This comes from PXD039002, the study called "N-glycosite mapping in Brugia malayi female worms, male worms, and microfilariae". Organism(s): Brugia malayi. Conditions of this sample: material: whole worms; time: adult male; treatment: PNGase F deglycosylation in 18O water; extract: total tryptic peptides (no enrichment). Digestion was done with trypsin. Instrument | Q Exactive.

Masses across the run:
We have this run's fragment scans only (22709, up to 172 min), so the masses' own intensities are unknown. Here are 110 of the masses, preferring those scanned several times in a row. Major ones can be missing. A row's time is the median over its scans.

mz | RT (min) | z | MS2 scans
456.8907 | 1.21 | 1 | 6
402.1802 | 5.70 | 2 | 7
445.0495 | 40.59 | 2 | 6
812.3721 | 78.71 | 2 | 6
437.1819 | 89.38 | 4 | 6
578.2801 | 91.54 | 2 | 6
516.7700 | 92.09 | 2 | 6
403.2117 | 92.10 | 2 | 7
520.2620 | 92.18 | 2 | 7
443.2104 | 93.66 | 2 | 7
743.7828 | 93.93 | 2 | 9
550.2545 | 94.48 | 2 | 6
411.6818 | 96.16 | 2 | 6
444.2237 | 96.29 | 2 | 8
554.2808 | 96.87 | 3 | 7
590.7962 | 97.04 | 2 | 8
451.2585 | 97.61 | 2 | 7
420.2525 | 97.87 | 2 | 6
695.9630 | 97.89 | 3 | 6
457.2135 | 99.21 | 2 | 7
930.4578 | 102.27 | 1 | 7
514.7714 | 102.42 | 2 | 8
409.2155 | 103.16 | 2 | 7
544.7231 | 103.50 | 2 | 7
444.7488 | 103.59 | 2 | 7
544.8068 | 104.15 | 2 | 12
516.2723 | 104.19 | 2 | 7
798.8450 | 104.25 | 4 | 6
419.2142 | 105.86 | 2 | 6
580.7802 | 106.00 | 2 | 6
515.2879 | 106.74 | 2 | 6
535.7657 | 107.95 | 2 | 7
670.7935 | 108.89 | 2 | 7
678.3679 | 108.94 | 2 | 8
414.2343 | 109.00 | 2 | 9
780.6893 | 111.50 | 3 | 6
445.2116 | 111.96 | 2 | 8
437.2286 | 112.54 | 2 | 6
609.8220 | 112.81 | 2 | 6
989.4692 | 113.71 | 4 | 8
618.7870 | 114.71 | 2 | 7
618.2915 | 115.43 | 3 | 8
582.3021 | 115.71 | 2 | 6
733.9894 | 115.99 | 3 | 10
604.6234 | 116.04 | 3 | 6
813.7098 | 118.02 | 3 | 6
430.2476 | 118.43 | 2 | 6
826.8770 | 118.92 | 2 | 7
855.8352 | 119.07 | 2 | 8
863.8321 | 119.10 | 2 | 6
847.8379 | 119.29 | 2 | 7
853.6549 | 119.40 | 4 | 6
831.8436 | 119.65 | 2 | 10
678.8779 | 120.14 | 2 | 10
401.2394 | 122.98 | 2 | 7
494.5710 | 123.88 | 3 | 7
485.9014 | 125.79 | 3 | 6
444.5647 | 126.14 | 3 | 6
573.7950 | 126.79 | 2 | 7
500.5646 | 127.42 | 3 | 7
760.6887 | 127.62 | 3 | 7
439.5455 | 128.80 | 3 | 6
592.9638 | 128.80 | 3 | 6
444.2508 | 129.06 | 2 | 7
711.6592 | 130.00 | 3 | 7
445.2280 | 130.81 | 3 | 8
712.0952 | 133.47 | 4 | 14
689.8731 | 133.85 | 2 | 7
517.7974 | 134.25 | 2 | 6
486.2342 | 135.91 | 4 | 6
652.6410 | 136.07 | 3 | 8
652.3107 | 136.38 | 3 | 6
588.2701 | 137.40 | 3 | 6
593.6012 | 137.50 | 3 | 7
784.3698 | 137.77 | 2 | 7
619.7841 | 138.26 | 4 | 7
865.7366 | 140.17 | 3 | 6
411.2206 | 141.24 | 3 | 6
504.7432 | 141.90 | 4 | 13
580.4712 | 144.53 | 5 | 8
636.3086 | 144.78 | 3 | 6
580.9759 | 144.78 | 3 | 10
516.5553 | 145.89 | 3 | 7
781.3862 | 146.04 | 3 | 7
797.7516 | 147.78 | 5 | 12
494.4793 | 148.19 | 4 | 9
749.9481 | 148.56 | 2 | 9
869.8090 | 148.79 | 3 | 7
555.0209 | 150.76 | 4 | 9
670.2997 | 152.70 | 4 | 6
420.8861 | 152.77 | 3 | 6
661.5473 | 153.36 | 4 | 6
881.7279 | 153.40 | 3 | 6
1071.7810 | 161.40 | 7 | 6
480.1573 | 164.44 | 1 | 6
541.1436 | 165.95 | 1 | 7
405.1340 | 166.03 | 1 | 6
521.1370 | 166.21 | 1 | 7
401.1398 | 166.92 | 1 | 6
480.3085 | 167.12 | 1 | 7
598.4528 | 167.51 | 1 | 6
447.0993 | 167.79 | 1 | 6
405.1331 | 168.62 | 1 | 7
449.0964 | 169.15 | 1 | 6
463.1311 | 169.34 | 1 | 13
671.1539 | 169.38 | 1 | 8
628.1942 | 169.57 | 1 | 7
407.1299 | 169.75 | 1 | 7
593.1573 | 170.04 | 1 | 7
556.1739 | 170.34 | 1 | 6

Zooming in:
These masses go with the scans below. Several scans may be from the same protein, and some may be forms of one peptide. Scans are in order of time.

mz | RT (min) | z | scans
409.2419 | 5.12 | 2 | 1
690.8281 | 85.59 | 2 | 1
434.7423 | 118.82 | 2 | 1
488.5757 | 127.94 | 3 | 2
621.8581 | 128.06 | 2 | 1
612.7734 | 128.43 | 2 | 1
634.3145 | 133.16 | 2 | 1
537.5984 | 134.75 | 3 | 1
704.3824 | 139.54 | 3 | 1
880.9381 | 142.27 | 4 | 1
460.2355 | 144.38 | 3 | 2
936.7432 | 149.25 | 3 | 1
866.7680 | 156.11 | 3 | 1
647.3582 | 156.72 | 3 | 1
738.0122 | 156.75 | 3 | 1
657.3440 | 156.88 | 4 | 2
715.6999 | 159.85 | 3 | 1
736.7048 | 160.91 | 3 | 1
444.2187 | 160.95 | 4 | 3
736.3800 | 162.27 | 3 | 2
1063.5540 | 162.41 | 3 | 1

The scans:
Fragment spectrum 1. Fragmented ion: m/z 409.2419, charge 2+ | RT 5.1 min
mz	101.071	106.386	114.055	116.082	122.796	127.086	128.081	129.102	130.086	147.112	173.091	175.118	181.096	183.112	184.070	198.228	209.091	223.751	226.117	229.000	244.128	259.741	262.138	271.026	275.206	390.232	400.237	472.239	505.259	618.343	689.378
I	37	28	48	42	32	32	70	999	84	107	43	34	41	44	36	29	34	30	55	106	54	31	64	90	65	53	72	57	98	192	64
Putative peptide: AKLDKDK
Probability correct: 90%
Labelled peaks: {"129.102": "y1-H2O", "130.086": "y1-NH3", "147.112": "y1", "183.112": "b2-NH3", "244.128": "y2-H2O", "262.138": "y2", "390.232": "y3", "400.237": "precursor-H2O++", "472.239": "int. LDKD", "505.259": "y4", "618.343": "y5"}

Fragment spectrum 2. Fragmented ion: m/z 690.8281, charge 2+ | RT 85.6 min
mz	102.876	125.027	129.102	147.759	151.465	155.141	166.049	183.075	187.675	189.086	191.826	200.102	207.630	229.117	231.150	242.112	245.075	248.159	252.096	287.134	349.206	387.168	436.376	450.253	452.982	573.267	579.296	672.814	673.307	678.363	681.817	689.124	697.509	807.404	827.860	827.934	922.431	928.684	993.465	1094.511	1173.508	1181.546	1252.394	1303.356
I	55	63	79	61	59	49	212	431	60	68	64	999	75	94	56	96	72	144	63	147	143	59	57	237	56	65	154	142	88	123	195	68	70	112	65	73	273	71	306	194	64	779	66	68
Putative peptide: AQSTADEVETTTK
Probability correct: 99%
From: Bm2798 (Bm2798, A0A0J9Y6K8)
Labelled peaks: {"129.102": "y1-H2O", "183.075": "b2-NH3", "189.086": "int. ST", "200.102": "b2", "229.117": "int. EV", "245.075": "int. DE", "248.159": "y2", "287.134": "b3", "349.206": "y3", "450.253": "y4", "579.296": "y5", "678.363": "y6", "681.817": "precursor-H2O++", "807.404": "y7", "922.431": "y8", "993.465": "y9", "1094.511": "y10", "1181.546": "y11"}

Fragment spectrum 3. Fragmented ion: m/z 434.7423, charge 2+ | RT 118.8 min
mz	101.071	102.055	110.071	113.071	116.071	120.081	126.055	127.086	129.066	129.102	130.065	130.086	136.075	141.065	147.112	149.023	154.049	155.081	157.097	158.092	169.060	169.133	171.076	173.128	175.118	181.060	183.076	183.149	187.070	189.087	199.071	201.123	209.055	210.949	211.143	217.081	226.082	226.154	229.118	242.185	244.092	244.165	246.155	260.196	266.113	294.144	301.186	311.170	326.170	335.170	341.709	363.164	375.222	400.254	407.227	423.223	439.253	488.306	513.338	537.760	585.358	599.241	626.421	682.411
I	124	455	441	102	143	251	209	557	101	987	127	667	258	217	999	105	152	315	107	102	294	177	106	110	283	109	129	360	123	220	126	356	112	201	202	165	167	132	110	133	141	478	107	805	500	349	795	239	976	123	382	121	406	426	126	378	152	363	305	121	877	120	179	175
Putative peptide: EGPPLDLK
Probability correct: 95%
From: Uncharacterized protein (Bma-dig-1, A0A4E9F4E4)
Labelled peaks: {"102.055": "a1", "129.102": "y1-H2O", "130.086": "y1-NH3", "147.112": "y1", "169.060": "b2-H2O", "187.070": "b2", "242.185": "y2-H2O", "260.196": "y2", "266.113": "b3-H2O", "326.170": "int. PLD", "341.709": "y6++", "363.164": "b4-H2O", "375.222": "y3", "423.223": "int. PPLD", "439.253": "int. PLDL", "488.306": "y4", "585.358": "y5", "682.411": "y6"}
Probable second peptide in the scan: ENILVGPK/2 at m/z 435.26, with b2 244.092, y2 244.165, y3 301.186, y4 400.254, y5 513.338, y6 626.421

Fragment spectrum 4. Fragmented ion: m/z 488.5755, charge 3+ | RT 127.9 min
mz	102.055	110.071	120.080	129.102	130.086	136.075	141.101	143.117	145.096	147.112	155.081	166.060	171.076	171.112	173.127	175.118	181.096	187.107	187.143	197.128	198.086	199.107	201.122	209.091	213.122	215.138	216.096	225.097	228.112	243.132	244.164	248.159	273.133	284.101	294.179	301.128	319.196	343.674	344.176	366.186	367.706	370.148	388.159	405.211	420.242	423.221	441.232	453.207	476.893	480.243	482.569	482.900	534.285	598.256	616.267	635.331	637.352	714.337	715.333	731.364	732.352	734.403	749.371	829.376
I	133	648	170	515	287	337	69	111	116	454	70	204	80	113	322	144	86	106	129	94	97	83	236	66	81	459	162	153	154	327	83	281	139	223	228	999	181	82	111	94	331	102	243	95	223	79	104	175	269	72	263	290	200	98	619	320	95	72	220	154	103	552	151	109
Putative peptide: YHSLDVNTNTATK
Probability correct: 99%
From: Uncharacterized protein (Bma-dig-1, A0A4E9F4E4)
Labelled peaks: {"110.071": "immonium H", "129.102": "y1-H2O", "130.086": "y1-NH3", "136.075": "immonium Y", "147.112": "y1", "173.127": "int. SL-CO", "198.086": "int. NT-H2O", "201.122": "int. SL", "216.096": "int. NT", "225.097": "int. HS", "248.159": "y2", "273.133": "a2", "301.128": "b2", "319.196": "y3", "366.186": "y7-H2O++", "370.148": "b3-H2O", "388.159": "b3", "420.242": "y4", "453.207": "int. HSLD", "482.569": "precursor-H2O+++", "482.900": "precursor-NH3+++", "534.285": "y5", "598.256": "b5-H2O", "616.267": "b5", "635.331": "y6", "715.333": "b6", "731.364": "y7-H2O", "732.352": "y7-NH3", "749.371": "y7", "829.376": "b7"}
Probable second peptide in the scan: IEPTLEFK/2 at m/z 488.77, with b2 243.132, y2 294.179, y3 423.221, b4 441.232, y5 637.352, y6 734.403

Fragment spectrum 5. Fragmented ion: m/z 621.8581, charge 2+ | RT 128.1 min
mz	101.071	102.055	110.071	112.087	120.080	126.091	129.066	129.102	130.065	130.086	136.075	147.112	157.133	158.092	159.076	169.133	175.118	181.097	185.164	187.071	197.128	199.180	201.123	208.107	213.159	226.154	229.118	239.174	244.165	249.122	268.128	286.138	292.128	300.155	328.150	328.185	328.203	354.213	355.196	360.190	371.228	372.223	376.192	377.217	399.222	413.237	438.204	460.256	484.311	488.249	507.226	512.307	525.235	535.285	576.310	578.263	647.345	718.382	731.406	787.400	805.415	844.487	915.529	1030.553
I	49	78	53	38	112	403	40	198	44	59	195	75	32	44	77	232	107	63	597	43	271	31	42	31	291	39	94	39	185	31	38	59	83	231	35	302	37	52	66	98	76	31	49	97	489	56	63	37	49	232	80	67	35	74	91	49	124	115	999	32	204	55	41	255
Putative peptide: VIDAIPVYQPK
Probability correct: 99%
From: Bm2798 (Bm2798, A0A0J9Y6K8)
Labelled peaks: {"101.071": "immonium Q", "129.102": "y1-H2O", "130.086": "y1-NH3", "136.075": "immonium Y", "147.112": "y1", "159.076": "int. DA-CO", "169.133": "int. PV-CO", "185.164": "a2", "187.071": "int. DA", "197.128": "int. PV", "201.123": "int. ID-CO", "213.159": "b2", "226.154": "y2-H2O", "229.118": "int. ID", "244.165": "y2", "292.128": "int. YQ", "300.155": "int. IDA", "328.185": "b3", "354.213": "y3-H2O", "355.196": "y3-NH3", "360.190": "int. PVY", "371.228": "a4", "372.223": "y3", "399.222": "b4", "413.237": "int. IDAI", "484.311": "a5", "488.249": "int. PVYQ", "512.307": "b5", "535.285": "y4", "731.406": "y6", "844.487": "y7", "915.529": "y8", "1030.553": "y9"}

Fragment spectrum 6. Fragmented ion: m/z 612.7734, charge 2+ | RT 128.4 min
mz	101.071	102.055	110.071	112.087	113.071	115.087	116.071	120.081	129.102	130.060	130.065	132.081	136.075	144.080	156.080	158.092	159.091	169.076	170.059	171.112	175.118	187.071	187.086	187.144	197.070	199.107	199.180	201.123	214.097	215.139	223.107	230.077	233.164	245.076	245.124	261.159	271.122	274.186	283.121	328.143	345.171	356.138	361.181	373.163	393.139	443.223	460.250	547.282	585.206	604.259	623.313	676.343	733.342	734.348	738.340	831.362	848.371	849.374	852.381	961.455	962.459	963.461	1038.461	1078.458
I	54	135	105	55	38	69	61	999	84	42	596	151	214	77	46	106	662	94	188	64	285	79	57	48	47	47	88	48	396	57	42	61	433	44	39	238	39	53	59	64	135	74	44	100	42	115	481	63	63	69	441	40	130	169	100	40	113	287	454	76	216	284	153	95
Putative peptide: WWNDYPTSR
Probability correct: 99%
From: Bm2798 (Bm2798, A0A0J9Y6K8)
Labelled peaks: {"112.087": "immonium R-NH3", "136.075": "immonium Y", "158.092": "y1-NH3", "159.091": "immonium W", "175.118": "y1", "245.124": "y2-NH3", "345.171": "a2", "373.163": "b2", "393.139": "int. NDY", "443.223": "y4-NH3", "460.250": "y4", "585.206": "b4-NH3", "604.259": "precursor-NH3++", "623.313": "y5", "738.340": "y6", "852.381": "y7", "1038.461": "y8"}
Probable second peptide in the scan: FLIDGESVGER/2 at m/z 611.31, with b2 261.159, y3 361.181, y5 547.282, y7 733.342, y8 848.371, y9 961.455

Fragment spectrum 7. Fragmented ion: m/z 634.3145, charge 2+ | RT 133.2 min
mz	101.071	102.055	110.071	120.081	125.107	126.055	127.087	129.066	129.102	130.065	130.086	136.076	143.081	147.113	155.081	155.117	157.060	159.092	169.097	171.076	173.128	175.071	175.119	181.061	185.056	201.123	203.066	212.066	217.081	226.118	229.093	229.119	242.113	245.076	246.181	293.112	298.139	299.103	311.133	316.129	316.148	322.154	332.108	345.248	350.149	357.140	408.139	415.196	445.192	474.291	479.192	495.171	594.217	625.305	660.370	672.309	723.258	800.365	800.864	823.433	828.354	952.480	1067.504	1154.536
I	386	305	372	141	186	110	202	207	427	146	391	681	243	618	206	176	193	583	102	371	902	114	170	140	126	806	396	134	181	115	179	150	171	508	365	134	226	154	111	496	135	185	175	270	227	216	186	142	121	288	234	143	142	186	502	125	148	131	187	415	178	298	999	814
Putative peptide: LSDEYWEVVK
Probability correct: 99%
From: Uncharacterized protein (Bma-dig-1, A0A4E9F4E4)
Labelled peaks: {"102.055": "immonium E", "129.102": "y1-H2O", "130.086": "y1-NH3", "136.076": "immonium Y", "147.113": "y1", "159.092": "immonium W", "173.128": "a2", "175.071": "int. SD-CO", "185.056": "int. SD-H2O", "201.123": "b2", "203.066": "int. SD", "217.081": "int. DE-CO", "229.119": "int. EV", "245.076": "int. DE", "246.181": "y2", "293.112": "int. EY", "298.139": "b3-H2O", "316.129": "int. WE", "316.148": "b3", "322.154": "int. YW-CO", "332.108": "int. SDE", "345.248": "y3", "350.149": "int. YW", "408.139": "int. DEY", "415.196": "int. WEV", "445.192": "b4", "474.291": "y4", "479.192": "int. EYW", "495.171": "int. SDEY", "594.217": "int. DEYW", "625.305": "precursor-H2O++", "660.370": "y5", "823.433": "y6", "952.480": "y7", "1067.504": "y8", "1154.536": "y9"}

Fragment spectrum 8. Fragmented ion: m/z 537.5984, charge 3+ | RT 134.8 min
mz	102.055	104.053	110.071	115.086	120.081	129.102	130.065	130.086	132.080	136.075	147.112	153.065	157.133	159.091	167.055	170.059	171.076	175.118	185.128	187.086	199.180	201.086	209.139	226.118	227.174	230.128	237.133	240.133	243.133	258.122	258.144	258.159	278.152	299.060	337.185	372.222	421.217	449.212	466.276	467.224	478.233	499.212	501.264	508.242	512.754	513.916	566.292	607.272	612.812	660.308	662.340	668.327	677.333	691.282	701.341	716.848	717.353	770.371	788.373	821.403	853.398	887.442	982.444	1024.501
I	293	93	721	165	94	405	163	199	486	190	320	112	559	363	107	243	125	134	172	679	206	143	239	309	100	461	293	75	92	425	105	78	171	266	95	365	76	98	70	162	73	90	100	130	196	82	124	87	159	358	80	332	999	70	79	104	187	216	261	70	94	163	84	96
Putative peptide: AWETVHVSAEEPQK
Probability correct: 99%
From: Uncharacterized protein (Bma-dig-1, A0A4E9F4E4)
Labelled peaks: {"102.055": "immonium E", "110.071": "immonium H", "129.102": "y1-H2O", "130.086": "y1-NH3", "147.112": "y1", "159.091": "immonium W", "201.086": "int. AE", "209.139": "int. VH-CO", "226.118": "int. PQ", "230.128": "a2", "237.133": "int. VH", "258.122": "b2", "258.144": "y2-NH3", "372.222": "y3", "467.224": "int. ETVH", "501.264": "y4", "512.754": "y9++", "513.916": "y13+++", "612.812": "y11++", "668.327": "y12-H2O++", "677.333": "y12++", "701.341": "y6", "770.371": "y13++", "788.373": "y7", "887.442": "y8", "1024.501": "y9"}

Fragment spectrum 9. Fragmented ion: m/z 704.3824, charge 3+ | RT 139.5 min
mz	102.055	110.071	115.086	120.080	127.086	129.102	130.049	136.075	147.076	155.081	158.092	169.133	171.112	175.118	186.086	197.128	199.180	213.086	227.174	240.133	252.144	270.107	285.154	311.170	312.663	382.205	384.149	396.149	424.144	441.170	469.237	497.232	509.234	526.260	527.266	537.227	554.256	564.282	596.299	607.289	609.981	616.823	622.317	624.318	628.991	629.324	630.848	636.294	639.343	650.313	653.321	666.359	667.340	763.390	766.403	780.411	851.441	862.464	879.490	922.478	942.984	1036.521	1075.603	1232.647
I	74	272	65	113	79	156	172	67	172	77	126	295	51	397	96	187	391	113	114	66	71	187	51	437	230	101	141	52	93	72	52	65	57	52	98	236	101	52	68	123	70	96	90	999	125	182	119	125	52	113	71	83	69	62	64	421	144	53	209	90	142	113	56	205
Putative peptide: IIGPDGNIVPVNAAGVPTNHR
Probability correct: 99%
From: Uncharacterized protein (Bma-dig-1, A0A4E9F4E4)
Labelled peaks: {"110.071": "immonium H", "127.086": "int. GP-CO", "155.081": "int. GP", "158.092": "y1-NH3", "169.133": "int. VP-CO", "171.112": "int. IG", "175.118": "y1", "186.086": "int. NA", "197.128": "int. VP", "199.180": "a2", "213.086": "int. PD", "227.174": "b2", "270.107": "int. GPD", "285.154": "int. GNI", "311.170": "int. PVN", "312.663": "y5++", "382.205": "int. PVNA", "384.149": "int. PDGN", "497.232": "int. PDGNI", "527.266": "y4", "596.299": "int. PDGNIV", "607.289": "y5-NH3", "609.981": "y18+++", "616.823": "y12++", "624.318": "y5", "628.991": "y19+++", "629.324": "y19+++ M+1", "639.343": "a7", "650.313": "b7-NH3", "666.359": "y13++", "667.340": "b7", "763.390": "b8-NH3", "851.441": "y8", "862.464": "b9-NH3", "879.490": "b9", "922.478": "y9", "942.984": "y19++", "1036.521": "y10", "1075.603": "b11", "1232.647": "y12"}

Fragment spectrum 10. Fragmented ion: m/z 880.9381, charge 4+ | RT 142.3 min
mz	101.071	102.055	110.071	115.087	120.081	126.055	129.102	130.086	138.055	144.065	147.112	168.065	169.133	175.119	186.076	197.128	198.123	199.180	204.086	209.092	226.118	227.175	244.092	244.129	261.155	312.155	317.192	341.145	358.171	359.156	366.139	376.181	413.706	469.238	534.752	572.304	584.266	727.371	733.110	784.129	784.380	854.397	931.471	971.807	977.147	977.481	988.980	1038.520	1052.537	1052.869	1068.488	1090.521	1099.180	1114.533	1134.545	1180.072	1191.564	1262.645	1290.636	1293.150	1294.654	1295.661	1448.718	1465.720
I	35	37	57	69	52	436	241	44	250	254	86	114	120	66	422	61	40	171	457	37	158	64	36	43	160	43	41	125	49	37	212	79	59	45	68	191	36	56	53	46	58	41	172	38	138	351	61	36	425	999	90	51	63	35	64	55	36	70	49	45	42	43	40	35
Putative peptide: unassigned

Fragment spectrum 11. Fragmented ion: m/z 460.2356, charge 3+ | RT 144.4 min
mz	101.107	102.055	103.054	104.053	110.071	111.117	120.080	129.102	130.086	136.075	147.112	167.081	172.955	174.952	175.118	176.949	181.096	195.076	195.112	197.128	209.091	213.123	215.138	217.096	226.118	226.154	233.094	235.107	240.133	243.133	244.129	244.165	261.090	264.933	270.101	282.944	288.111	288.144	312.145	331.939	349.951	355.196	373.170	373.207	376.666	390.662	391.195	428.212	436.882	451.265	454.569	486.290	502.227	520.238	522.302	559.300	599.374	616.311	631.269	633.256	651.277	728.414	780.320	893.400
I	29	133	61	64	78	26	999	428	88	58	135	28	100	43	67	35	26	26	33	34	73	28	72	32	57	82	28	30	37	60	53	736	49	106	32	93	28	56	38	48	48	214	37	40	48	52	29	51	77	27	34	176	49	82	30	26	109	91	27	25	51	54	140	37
Putative peptide: FDKEMEILEPK
Probability correct: 99%
From: Uncharacterized protein (Bma-dig-1, A0A4E9F4E4)
Labelled peaks: {"101.107": "immonium K", "102.055": "immonium E", "104.053": "immonium M", "120.080": "immonium F", "129.102": "y1-H2O", "130.086": "y1-NH3", "147.112": "y1", "215.138": "int. EI-CO", "226.154": "y2-H2O", "233.094": "int. EM-CO", "235.107": "a2", "243.133": "int. EI", "244.129": "int. DK", "244.165": "y2", "261.090": "int. EM", "355.196": "y3-H2O", "373.170": "int. DKE", "373.207": "y3", "390.662": "b6++", "391.195": "b3", "486.290": "y4", "502.227": "b4-H2O", "520.238": "b4", "599.374": "y5", "616.311": "y10++", "651.277": "b5", "728.414": "y6", "780.320": "b6", "893.400": "b7"}

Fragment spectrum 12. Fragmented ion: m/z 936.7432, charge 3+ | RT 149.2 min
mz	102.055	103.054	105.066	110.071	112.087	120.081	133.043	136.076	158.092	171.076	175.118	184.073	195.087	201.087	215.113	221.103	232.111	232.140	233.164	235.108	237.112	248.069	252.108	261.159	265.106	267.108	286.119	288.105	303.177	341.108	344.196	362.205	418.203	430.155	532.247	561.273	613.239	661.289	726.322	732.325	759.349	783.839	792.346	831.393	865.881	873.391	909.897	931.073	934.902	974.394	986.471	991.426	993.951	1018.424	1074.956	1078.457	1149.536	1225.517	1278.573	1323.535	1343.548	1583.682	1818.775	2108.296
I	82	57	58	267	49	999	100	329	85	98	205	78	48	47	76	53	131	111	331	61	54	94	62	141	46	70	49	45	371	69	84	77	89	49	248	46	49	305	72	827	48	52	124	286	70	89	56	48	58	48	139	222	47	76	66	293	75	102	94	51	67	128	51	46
Putative peptide: FITMEHGGLYESTN(deam)FSC(cam)VAENDAGR picked at isotope +2
Probability correct: 90%
From: Uncharacterized protein (Bma-dig-1, A0A4E9F4E4)
Labelled peaks: {"102.055": "immonium E", "110.071": "immonium H", "112.087": "immonium R-NH3", "120.081": "immonium F", "133.043": "immonium C(cam)", "136.076": "immonium Y", "158.092": "y1-NH3", "175.118": "y1", "195.087": "int. HG", "201.087": "int. AE", "215.113": "y2-NH3", "232.140": "y2", "233.164": "a2", "235.108": "int. FS", "248.069": "int. SC(cam)", "252.108": "int. HGG", "261.159": "b2", "267.108": "int. EH", "303.177": "y3", "344.196": "b3-H2O", "362.205": "b3", "418.203": "y4", "430.155": "int. AEND", "532.247": "y5", "661.289": "y6", "732.325": "y7", "759.349": "b6", "831.393": "y8", "873.391": "b8", "974.394": "y9-NH3", "986.471": "b9", "991.426": "y9", "1078.457": "y10", "1149.536": "b10", "1225.517": "y11", "1278.573": "b11", "1323.535": "y12-NH3"}

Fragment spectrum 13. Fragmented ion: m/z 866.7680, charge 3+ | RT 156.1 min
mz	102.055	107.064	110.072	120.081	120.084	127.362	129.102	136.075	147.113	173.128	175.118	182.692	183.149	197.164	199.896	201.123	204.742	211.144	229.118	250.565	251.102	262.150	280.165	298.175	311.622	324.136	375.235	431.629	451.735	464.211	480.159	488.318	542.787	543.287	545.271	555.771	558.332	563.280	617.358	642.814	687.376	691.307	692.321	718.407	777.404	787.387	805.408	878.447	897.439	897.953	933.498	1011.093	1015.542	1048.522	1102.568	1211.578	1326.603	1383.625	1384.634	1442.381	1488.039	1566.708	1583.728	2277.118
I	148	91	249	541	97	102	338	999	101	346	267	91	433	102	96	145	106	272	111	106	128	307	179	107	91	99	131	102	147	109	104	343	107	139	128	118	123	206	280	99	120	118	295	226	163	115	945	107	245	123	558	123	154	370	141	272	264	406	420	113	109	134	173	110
Putative peptide: YGDKVEIPISLGDYDSQTELLSR
Probability correct: 99%
From: Uncharacterized protein (Bma-dig-1, A0A4E9F4E4)
Labelled peaks: {"102.055": "immonium E", "136.075": "immonium Y", "173.128": "int. IS-CO", "175.118": "y1", "183.149": "int. IP-CO", "201.123": "int. IS", "211.144": "int. IP", "229.118": "int. VE", "262.150": "y2", "280.165": "int. PIS-H2O", "298.175": "int. PIS", "375.235": "y3", "451.735": "b8++", "464.211": "b4", "488.318": "y4", "542.787": "b10-H2O++", "543.287": "b10-H2O++ M+1", "545.271": "b5-H2O", "563.280": "b5", "617.358": "y5", "692.321": "b6", "718.407": "y6", "787.387": "b7-H2O", "805.408": "b7", "897.439": "y16++", "933.498": "y8", "1015.542": "b9", "1048.522": "y9", "1102.568": "b10", "1211.578": "y10", "1326.603": "y11", "1383.625": "y12", "1384.634": "y12 M+1", "1566.708": "y14-NH3", "1583.728": "y14"}

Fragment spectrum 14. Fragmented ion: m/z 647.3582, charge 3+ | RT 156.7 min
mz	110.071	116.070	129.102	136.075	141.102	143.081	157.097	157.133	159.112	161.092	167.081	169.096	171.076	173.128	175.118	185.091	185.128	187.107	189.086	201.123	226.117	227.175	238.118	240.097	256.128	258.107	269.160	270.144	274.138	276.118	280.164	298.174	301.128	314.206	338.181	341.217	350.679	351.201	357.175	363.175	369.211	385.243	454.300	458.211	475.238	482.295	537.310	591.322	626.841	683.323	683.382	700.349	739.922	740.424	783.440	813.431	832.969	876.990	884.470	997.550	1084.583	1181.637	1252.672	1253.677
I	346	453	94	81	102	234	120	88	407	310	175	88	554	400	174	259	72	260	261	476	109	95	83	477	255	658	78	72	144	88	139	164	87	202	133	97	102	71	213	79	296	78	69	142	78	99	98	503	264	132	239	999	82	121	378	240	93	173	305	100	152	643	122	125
Putative peptide: STSVSLLAPSLALPQHYR
Probability correct: 99%
From: Bm2798 (Bm2798, A0A0J9Y6K8)
Labelled peaks: {"110.071": "immonium H", "136.075": "immonium Y", "141.102": "int. AP-CO", "157.097": "int. PS-CO", "157.133": "int. LA-CO", "159.112": "int. SV-CO", "161.092": "a2", "167.081": "int. PS-H2O", "169.096": "int. AP", "171.076": "b2-H2O", "173.128": "int. SL-CO", "175.118": "y1", "185.091": "int. PS", "185.128": "int. LA", "187.107": "int. SV", "189.086": "b2", "201.123": "int. SL", "226.117": "int. PQ", "227.175": "int. LL", "238.118": "int. APS-H2O", "256.128": "int. APS", "258.107": "b3-H2O", "274.138": "int. SVS", "276.118": "b3", "280.164": "int. PSL-H2O", "298.174": "int. PSL", "301.128": "int. HY", "314.206": "int. SLL", "338.181": "y2", "350.679": "y5++", "357.175": "b4-H2O", "363.175": "int. PQH", "369.211": "int. LAPS", "385.243": "int. SLLA", "458.211": "y3-NH3", "475.238": "y3", "482.295": "int. PSLAL", "591.322": "y10++", "626.841": "y11++", "683.323": "y5-NH3", "683.382": "y12++", "700.349": "y5", "739.922": "y13++", "740.424": "y13++ M+1", "783.440": "y14++", "813.431": "y6", "832.969": "y15++", "884.470": "y7", "997.550": "y8", "1084.583": "y9", "1181.637": "y10", "1252.672": "y11", "1253.677": "y11 M+1"}

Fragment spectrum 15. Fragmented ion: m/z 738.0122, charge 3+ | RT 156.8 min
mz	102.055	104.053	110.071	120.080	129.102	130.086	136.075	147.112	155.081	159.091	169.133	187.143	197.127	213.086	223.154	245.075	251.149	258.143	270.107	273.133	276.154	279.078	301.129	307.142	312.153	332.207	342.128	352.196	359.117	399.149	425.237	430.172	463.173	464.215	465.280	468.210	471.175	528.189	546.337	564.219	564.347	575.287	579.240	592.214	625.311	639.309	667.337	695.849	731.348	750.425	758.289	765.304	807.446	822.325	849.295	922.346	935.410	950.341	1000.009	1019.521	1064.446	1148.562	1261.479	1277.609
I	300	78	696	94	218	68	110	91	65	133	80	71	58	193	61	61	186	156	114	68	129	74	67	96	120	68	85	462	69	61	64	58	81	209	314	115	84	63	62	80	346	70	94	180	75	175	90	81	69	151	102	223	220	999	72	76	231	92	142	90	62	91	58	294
Putative peptide: TLHLVWGPDEEIGGEDGMEK
Probability correct: 99%
From: N-acyl-aliphatic-L-amino acid amidohydrolase (Bm17575, A0A4E9FDX0)
Labelled peaks: {"102.055": "immonium E", "104.053": "immonium M", "110.071": "immonium H", "129.102": "y1-H2O", "130.086": "y1-NH3", "147.112": "y1", "155.081": "int. GP", "159.091": "immonium W", "187.143": "a2", "197.127": "b2-H2O", "213.086": "int. PD", "223.154": "int. LH-CO", "245.075": "int. DE", "251.149": "int. LH", "258.143": "y2-H2O", "270.107": "int. GPD", "276.154": "y2", "342.128": "int. PDE", "352.196": "b3", "359.117": "int. GGED", "399.149": "int. GPDE", "464.215": "y4", "465.280": "b4", "468.210": "y9++", "546.337": "b5-H2O", "564.347": "b5", "579.240": "y5", "639.309": "b11++", "695.849": "b12++", "750.425": "b6", "765.304": "y7", "807.446": "b7", "822.325": "y8", "935.410": "y9", "1019.521": "b9", "1064.446": "y10", "1148.562": "b10", "1277.609": "b11"}

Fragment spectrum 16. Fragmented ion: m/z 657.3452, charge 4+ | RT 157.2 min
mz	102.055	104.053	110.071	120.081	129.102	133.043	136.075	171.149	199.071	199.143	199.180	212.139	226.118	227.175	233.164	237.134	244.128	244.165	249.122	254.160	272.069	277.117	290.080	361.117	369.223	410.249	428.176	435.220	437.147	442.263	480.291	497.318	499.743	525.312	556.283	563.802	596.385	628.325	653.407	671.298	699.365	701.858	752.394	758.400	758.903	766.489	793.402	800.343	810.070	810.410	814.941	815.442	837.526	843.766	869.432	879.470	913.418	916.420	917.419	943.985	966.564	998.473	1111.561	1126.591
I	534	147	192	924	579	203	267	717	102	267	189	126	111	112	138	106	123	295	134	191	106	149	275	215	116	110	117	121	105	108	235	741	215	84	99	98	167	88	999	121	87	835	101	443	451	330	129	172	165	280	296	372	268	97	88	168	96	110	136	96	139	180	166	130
Putative peptide: VVKDPSNEELIFEC(cam)EAIGVPRPK
Probability correct: 99%
From: Uncharacterized protein (Bma-dig-1, A0A4E9F4E4)
Labelled peaks: {"102.055": "immonium E", "120.081": "immonium F", "129.102": "y1-H2O", "133.043": "immonium C(cam)", "171.149": "a2", "199.143": "b2", "199.180": "int. LI-CO", "227.175": "int. LI", "244.128": "int. KD", "244.165": "y2", "249.122": "int. FE-CO", "254.160": "int. PR", "272.069": "int. EC(cam)-H2O", "277.117": "int. FE", "290.080": "int. EC(cam)", "361.117": "int. C(cam)EA", "410.249": "int. GVPR", "428.176": "int. PSNE", "435.220": "b8++", "437.147": "int. FEC(cam)", "442.263": "b4", "480.291": "y4-NH3", "497.318": "y4", "499.743": "b9++", "556.283": "b10++", "563.802": "y10++", "596.385": "y5", "628.325": "y11++", "653.407": "y6", "701.858": "y12++", "758.400": "y13++", "758.903": "y13++ M+1", "766.489": "y7", "810.070": "y21+++", "810.410": "y21+++ M+1", "814.941": "y14++", "815.442": "y14++ M+1", "837.526": "y8", "869.432": "b8", "879.470": "y15++", "943.985": "y16++", "966.564": "y9", "998.473": "b9", "1111.561": "b10", "1126.591": "y10"}

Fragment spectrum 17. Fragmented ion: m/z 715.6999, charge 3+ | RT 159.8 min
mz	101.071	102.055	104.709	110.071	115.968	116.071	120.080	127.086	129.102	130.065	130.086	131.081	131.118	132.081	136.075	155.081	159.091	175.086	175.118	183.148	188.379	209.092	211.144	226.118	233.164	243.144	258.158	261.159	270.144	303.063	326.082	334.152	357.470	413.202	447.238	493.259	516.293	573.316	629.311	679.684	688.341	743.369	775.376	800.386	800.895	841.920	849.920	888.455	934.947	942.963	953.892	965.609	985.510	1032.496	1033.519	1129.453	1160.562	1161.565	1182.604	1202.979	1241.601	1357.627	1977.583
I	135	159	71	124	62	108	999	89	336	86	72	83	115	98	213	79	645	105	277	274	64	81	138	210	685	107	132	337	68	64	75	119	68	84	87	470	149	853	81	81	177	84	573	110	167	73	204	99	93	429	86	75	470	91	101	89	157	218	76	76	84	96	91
Putative peptide: IFWVNKDEQPLSDGPMLR
Probability correct: 99%
From: Uncharacterized protein (Bma-dig-1, A0A4E9F4E4)
Labelled peaks: {"101.071": "immonium Q", "102.055": "immonium E", "120.080": "immonium F", "127.086": "int. GP-CO", "155.081": "int. GP", "159.091": "immonium W", "175.118": "y1", "183.148": "int. PL-CO", "211.144": "int. PL", "226.118": "int. QP", "233.164": "a2", "243.144": "int. NK", "261.159": "b2", "334.152": "int. FW", "413.202": "int. PLSD", "447.238": "b3", "493.259": "y9++", "516.293": "y4", "573.316": "y5", "629.311": "b10++", "688.341": "y6", "743.369": "y13++", "775.376": "y7", "800.386": "y14++", "800.895": "y14++ M+1", "849.920": "y15++", "888.455": "y8", "942.963": "y16++", "985.510": "y9", "1032.496": "b8", "1160.562": "b9", "1161.565": "b9 M+1", "1357.627": "y12"}

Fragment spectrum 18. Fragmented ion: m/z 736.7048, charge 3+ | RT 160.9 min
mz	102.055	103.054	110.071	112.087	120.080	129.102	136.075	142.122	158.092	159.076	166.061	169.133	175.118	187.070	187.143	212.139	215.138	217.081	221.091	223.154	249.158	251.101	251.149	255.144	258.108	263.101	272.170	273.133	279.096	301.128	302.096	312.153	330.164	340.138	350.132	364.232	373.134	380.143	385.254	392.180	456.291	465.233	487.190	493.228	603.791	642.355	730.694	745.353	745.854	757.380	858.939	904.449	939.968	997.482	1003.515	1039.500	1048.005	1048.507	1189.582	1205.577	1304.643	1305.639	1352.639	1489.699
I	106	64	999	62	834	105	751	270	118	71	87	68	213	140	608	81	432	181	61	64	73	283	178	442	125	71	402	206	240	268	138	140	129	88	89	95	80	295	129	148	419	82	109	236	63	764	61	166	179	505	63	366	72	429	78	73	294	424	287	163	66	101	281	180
Putative peptide: ITDYIIHYGEVFDGEALPR
Probability correct: 99%
From: Uncharacterized protein (Bma-dig-1, A0A4E9F4E4)
Labelled peaks: {"102.055": "immonium E", "110.071": "immonium H", "112.087": "immonium R-NH3", "120.080": "immonium F", "136.075": "immonium Y", "158.092": "y1-NH3", "159.076": "int. GE-CO", "175.118": "y1", "187.070": "int. GE", "187.143": "a2", "215.138": "b2", "217.081": "int. TD", "221.091": "int. YG", "223.154": "int. IH-CO", "251.101": "int. DY-CO", "251.149": "int. IH", "255.144": "y2-NH3", "258.108": "int. GEA", "263.101": "int. FD", "272.170": "y2", "273.133": "int. HY-CO", "279.096": "int. DY", "301.128": "int. HY", "302.096": "int. DGE", "312.153": "b3-H2O", "330.164": "b3", "350.132": "int. YGE", "364.232": "int. IIH", "373.134": "int. DGEA", "380.143": "int. TDY", "385.254": "y3", "392.180": "int. DYI", "456.291": "y4", "465.233": "a4", "487.190": "int. HYGE", "493.228": "b4", "642.355": "y6", "730.694": "precursor-H2O+++", "745.353": "y13++", "745.854": "y13++ M+1", "757.380": "y7", "904.449": "y8", "939.968": "y16++", "997.482": "y17++", "1003.515": "y9", "1039.500": "y18-NH3++", "1048.005": "y18++", "1048.507": "y18++ M+1", "1189.582": "y11", "1205.577": "b10", "1304.643": "b11", "1305.639": "b11 M+1", "1352.639": "y12", "1489.699": "y13"}

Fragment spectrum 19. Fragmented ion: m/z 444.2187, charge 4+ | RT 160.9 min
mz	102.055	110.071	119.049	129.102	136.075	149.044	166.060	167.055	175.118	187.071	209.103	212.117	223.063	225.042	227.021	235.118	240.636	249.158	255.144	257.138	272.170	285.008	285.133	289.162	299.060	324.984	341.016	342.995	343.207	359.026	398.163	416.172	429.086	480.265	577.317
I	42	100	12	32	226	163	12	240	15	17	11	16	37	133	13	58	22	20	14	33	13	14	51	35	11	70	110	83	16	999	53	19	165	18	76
Putative peptide: HFMYGEGVYIPHAPR
Probability correct: 99%
From: Bm2798 (Bm2798, A0A0J9Y6K8)
Labelled peaks: {"102.055": "immonium E", "110.071": "immonium H", "136.075": "immonium Y", "175.118": "y1", "240.636": "y4++", "255.144": "y2-NH3", "257.138": "a2", "272.170": "y2", "285.133": "b2", "289.162": "y5++", "343.207": "y3", "398.163": "b3-H2O", "416.172": "b3", "480.265": "y4", "577.317": "y5"}

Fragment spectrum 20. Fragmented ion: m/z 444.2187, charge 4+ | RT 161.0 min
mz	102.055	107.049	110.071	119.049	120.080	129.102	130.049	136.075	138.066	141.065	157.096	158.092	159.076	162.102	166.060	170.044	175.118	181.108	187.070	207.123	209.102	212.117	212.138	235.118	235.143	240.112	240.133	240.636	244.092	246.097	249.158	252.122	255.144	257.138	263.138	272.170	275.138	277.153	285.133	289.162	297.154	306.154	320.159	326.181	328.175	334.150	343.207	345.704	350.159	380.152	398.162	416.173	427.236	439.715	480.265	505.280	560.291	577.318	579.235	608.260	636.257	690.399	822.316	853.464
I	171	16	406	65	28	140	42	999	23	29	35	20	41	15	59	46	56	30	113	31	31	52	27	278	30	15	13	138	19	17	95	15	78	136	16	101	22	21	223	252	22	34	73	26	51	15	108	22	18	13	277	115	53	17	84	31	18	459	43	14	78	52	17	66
Same precursor as scan 19 and at about the same time. The peaks in common include that scan's b3, y1, y2, y3, y4, y4++, y5 and y5++.
Putative peptide: HFMYGEGVYIPHAPR
Probability correct: 99%
From: Bm2798 (Bm2798, A0A0J9Y6K8)
Labelled peaks: {"102.055": "immonium E", "110.071": "immonium H", "120.080": "immonium F", "129.102": "int. GV-CO", "136.075": "immonium Y", "157.096": "int. GV", "158.092": "y1-NH3", "159.076": "int. GE-CO", "175.118": "y1", "181.108": "int. HA-CO", "187.070": "int. GE", "207.123": "int. PH-CO", "209.102": "int. HA", "235.118": "int. PH", "235.143": "int. VY-CO", "240.636": "y4++", "244.092": "int. GEG", "249.158": "int. YI-CO", "255.144": "y2-NH3", "257.138": "a2", "263.138": "int. VY", "272.170": "y2", "277.153": "int. YI", "285.133": "b2", "289.162": "y5++", "306.154": "int. PHA", "320.159": "int. GVY", "326.181": "y3-NH3", "343.207": "y3", "345.704": "y6++", "398.162": "b3-H2O", "416.173": "b3", "427.236": "y7++", "439.715": "precursor-H2O++++", "480.265": "y4", "505.280": "y9++", "560.291": "y5-NH3", "577.318": "y5", "579.235": "b4", "608.260": "a5", "636.257": "b5", "690.399": "y6", "822.316": "b7", "853.464": "y7"}

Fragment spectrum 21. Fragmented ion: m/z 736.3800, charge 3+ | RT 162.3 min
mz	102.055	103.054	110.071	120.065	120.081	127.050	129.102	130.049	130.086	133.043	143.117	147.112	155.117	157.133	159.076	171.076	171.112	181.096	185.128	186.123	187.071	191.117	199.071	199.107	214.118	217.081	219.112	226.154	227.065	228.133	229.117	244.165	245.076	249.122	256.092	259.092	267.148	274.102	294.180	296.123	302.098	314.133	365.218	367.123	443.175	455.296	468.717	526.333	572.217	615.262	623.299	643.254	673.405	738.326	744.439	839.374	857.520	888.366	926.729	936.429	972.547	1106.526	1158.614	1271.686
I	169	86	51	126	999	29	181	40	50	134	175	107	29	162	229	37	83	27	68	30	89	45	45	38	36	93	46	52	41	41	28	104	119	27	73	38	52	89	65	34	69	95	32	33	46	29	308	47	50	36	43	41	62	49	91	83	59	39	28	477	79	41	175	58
Putative peptide: KLNVAFALDEGLPTDEEAFK
Probability correct: 99%
From: N-acyl-aliphatic-L-amino acid amidohydrolase (Bm17575, A0A4E9FDX0)
Labelled peaks: {"102.055": "immonium E", "120.081": "immonium F", "129.102": "y1-H2O", "130.086": "y1-NH3", "143.117": "int. VA-CO", "147.112": "y1", "157.133": "int. AL-CO", "159.076": "int. EG-CO", "171.112": "int. VA", "181.096": "int. PT-H2O", "185.128": "int. AL", "186.123": "int. NV-CO", "187.071": "int. EG", "191.117": "int. AF-CO", "199.071": "int. TD-H2O", "199.107": "int. PT", "214.118": "int. NV", "217.081": "int. TD", "219.112": "int. AF", "227.065": "int. DE-H2O", "228.133": "int. LN", "229.117": "int. LD", "245.076": "int. DE", "259.092": "int. EE", "294.180": "y2", "296.123": "int. PTD-H2O", "302.098": "int. DEG", "314.133": "int. PTD", "365.218": "y3", "443.175": "int. PTDE", "455.296": "b4", "468.717": "y8++", "526.333": "b5", "572.217": "int. PTDEE", "623.299": "y5", "643.254": "int. PTDEEA", "673.405": "b6", "738.326": "y6", "744.439": "b7", "839.374": "y7", "857.520": "b8", "936.429": "y8", "972.547": "b9", "1106.526": "y10", "1158.614": "b11", "1271.686": "b12"}

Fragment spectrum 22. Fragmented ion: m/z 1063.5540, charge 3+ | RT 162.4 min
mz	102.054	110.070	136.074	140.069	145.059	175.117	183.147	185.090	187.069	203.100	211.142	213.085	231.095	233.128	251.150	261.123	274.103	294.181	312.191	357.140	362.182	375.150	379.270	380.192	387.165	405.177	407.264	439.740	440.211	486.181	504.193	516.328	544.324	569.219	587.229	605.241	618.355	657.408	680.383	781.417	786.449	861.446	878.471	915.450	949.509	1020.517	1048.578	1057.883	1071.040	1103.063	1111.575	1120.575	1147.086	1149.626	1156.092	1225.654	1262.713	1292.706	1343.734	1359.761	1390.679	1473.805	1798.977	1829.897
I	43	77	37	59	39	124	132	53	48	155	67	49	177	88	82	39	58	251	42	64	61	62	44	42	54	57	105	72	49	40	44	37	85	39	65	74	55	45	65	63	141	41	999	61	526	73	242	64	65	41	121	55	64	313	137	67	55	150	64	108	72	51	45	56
Putative peptide: TESGETPPVIHLEPIDNPLTVAPYGSISVR
Probability correct: 99%
From: Uncharacterized protein (Bma-dig-1, A0A4E9F4E4)
Labelled peaks: {"102.054": "immonium E", "110.070": "immonium H", "136.074": "immonium Y", "145.059": "int. SG", "175.117": "y1", "183.147": "int. PI-CO", "187.069": "int. GE", "203.100": "a2", "211.142": "int. PI", "213.085": "b2-H2O", "231.095": "b2", "233.128": "int. PY-CO", "251.150": "int. IH", "261.123": "int. PY", "274.103": "int. ESG", "294.181": "int. PPV", "312.191": "int. PLT", "357.140": "b4-H2O", "362.182": "int. HLE-H2O", "375.150": "b4", "380.192": "int. HLE", "405.177": "int. PYGS", "407.264": "int. PPVI", "439.740": "y8++", "440.211": "int. PIDN", "486.181": "b5-H2O", "504.193": "b5", "544.324": "int. PPVIH", "587.229": "b6-H2O", "605.241": "b6", "618.355": "y6", "657.408": "int. PPVIHL", "680.383": "y13++", "781.417": "y7", "861.446": "y8-NH3", "878.471": "y8", "915.450": "b17++", "949.509": "y9", "1020.517": "b19++", "1048.578": "y10", "1057.883": "precursor-NH3+++", "1071.040": "b20++", "1111.575": "b21-H2O++", "1120.575": "b21++", "1147.086": "b22-H2O++", "1149.626": "y11", "1156.092": "b22++", "1262.713": "y12", "1292.706": "y24++", "1359.761": "y13", "1390.679": "b13", "1473.805": "y14", "1798.977": "y17", "1829.897": "b17"}

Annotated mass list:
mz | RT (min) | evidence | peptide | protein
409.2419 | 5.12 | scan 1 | AKLDKDK | -
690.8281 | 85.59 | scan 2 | AQSTADEVETTTK | Bm2798 (A0A0J9Y6K8)
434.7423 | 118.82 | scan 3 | EGPPLDLK | Bma-dig-1
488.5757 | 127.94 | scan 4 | YHSLDVNTNTATK | Bma-dig-1
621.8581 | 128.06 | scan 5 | VIDAIPVYQPK | Bm2798 (A0A0J9Y6K8)
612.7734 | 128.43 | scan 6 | WWNDYPTSR | Bm2798 (A0A0J9Y6K8)
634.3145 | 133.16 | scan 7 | LSDEYWEVVK | Bma-dig-1
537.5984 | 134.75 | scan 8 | AWETVHVSAEEPQK | Bma-dig-1
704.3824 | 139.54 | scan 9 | IIGPDGNIVPVNAAGVPTNHR | Bma-dig-1
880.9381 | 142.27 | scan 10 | unassigned | -
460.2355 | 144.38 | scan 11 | FDKEMEILEPK | Bma-dig-1
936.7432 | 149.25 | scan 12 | FITMEHGGLYESTN(deam)FSC(cam)VAENDAGR picked at isotope +2 | Bma-dig-1
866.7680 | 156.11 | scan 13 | YGDKVEIPISLGDYDSQTELLSR | Bma-dig-1
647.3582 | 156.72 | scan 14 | STSVSLLAPSLALPQHYR | Bm2798 (A0A0J9Y6K8)
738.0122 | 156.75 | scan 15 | TLHLVWGPDEEIGGEDGMEK | N-acyl-aliphatic-L-amino acid amidohydrolase (A0A4E9FDX0)
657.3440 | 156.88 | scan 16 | VVKDPSNEELIFEC(cam)EAIGVPRPK | Bma-dig-1
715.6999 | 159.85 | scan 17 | IFWVNKDEQPLSDGPMLR | Bma-dig-1
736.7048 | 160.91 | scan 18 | ITDYIIHYGEVFDGEALPR | Bma-dig-1
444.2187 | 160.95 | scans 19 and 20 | HFMYGEGVYIPHAPR | Bm2798 (A0A0J9Y6K8)
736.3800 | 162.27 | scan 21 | KLNVAFALDEGLPTDEEAFK | N-acyl-aliphatic-L-amino acid amidohydrolase (A0A4E9FDX0)
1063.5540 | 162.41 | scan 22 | TESGETPPVIHLEPIDNPLTVAPYGSISVR | Bma-dig-1

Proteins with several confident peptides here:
- Scans 2, 5, 6, 14, 19 and 20: 5 peptides of Bm2798 (Bm2798, A0A0J9Y6K8). These scans cover residues 14-35, 84-101, 106-116 and 220-234 of its 258 residues.
- Scans 3, 4, 7, 8, 9, 11, 12, 13, 16, 17, 18 and 22: 12 peptides of Uncharacterized protein (Bma-dig-1, A0A4E9F4E4). These scans cover residues 546-570, 624-633, 693-715, 954-966, 1200-1229, 1321-1353, 1539-1556, 1707-1714, 2195-2205, 3187-3207 and 5548-5570 of its 6469 residues.
- Scans 15 and 21: 2 peptides of N-acyl-aliphatic-L-amino acid amidohydrolase (Bm17575, A0A4E9FDX0). These scans cover residues 145-164 and 173-192 of its 410 residues.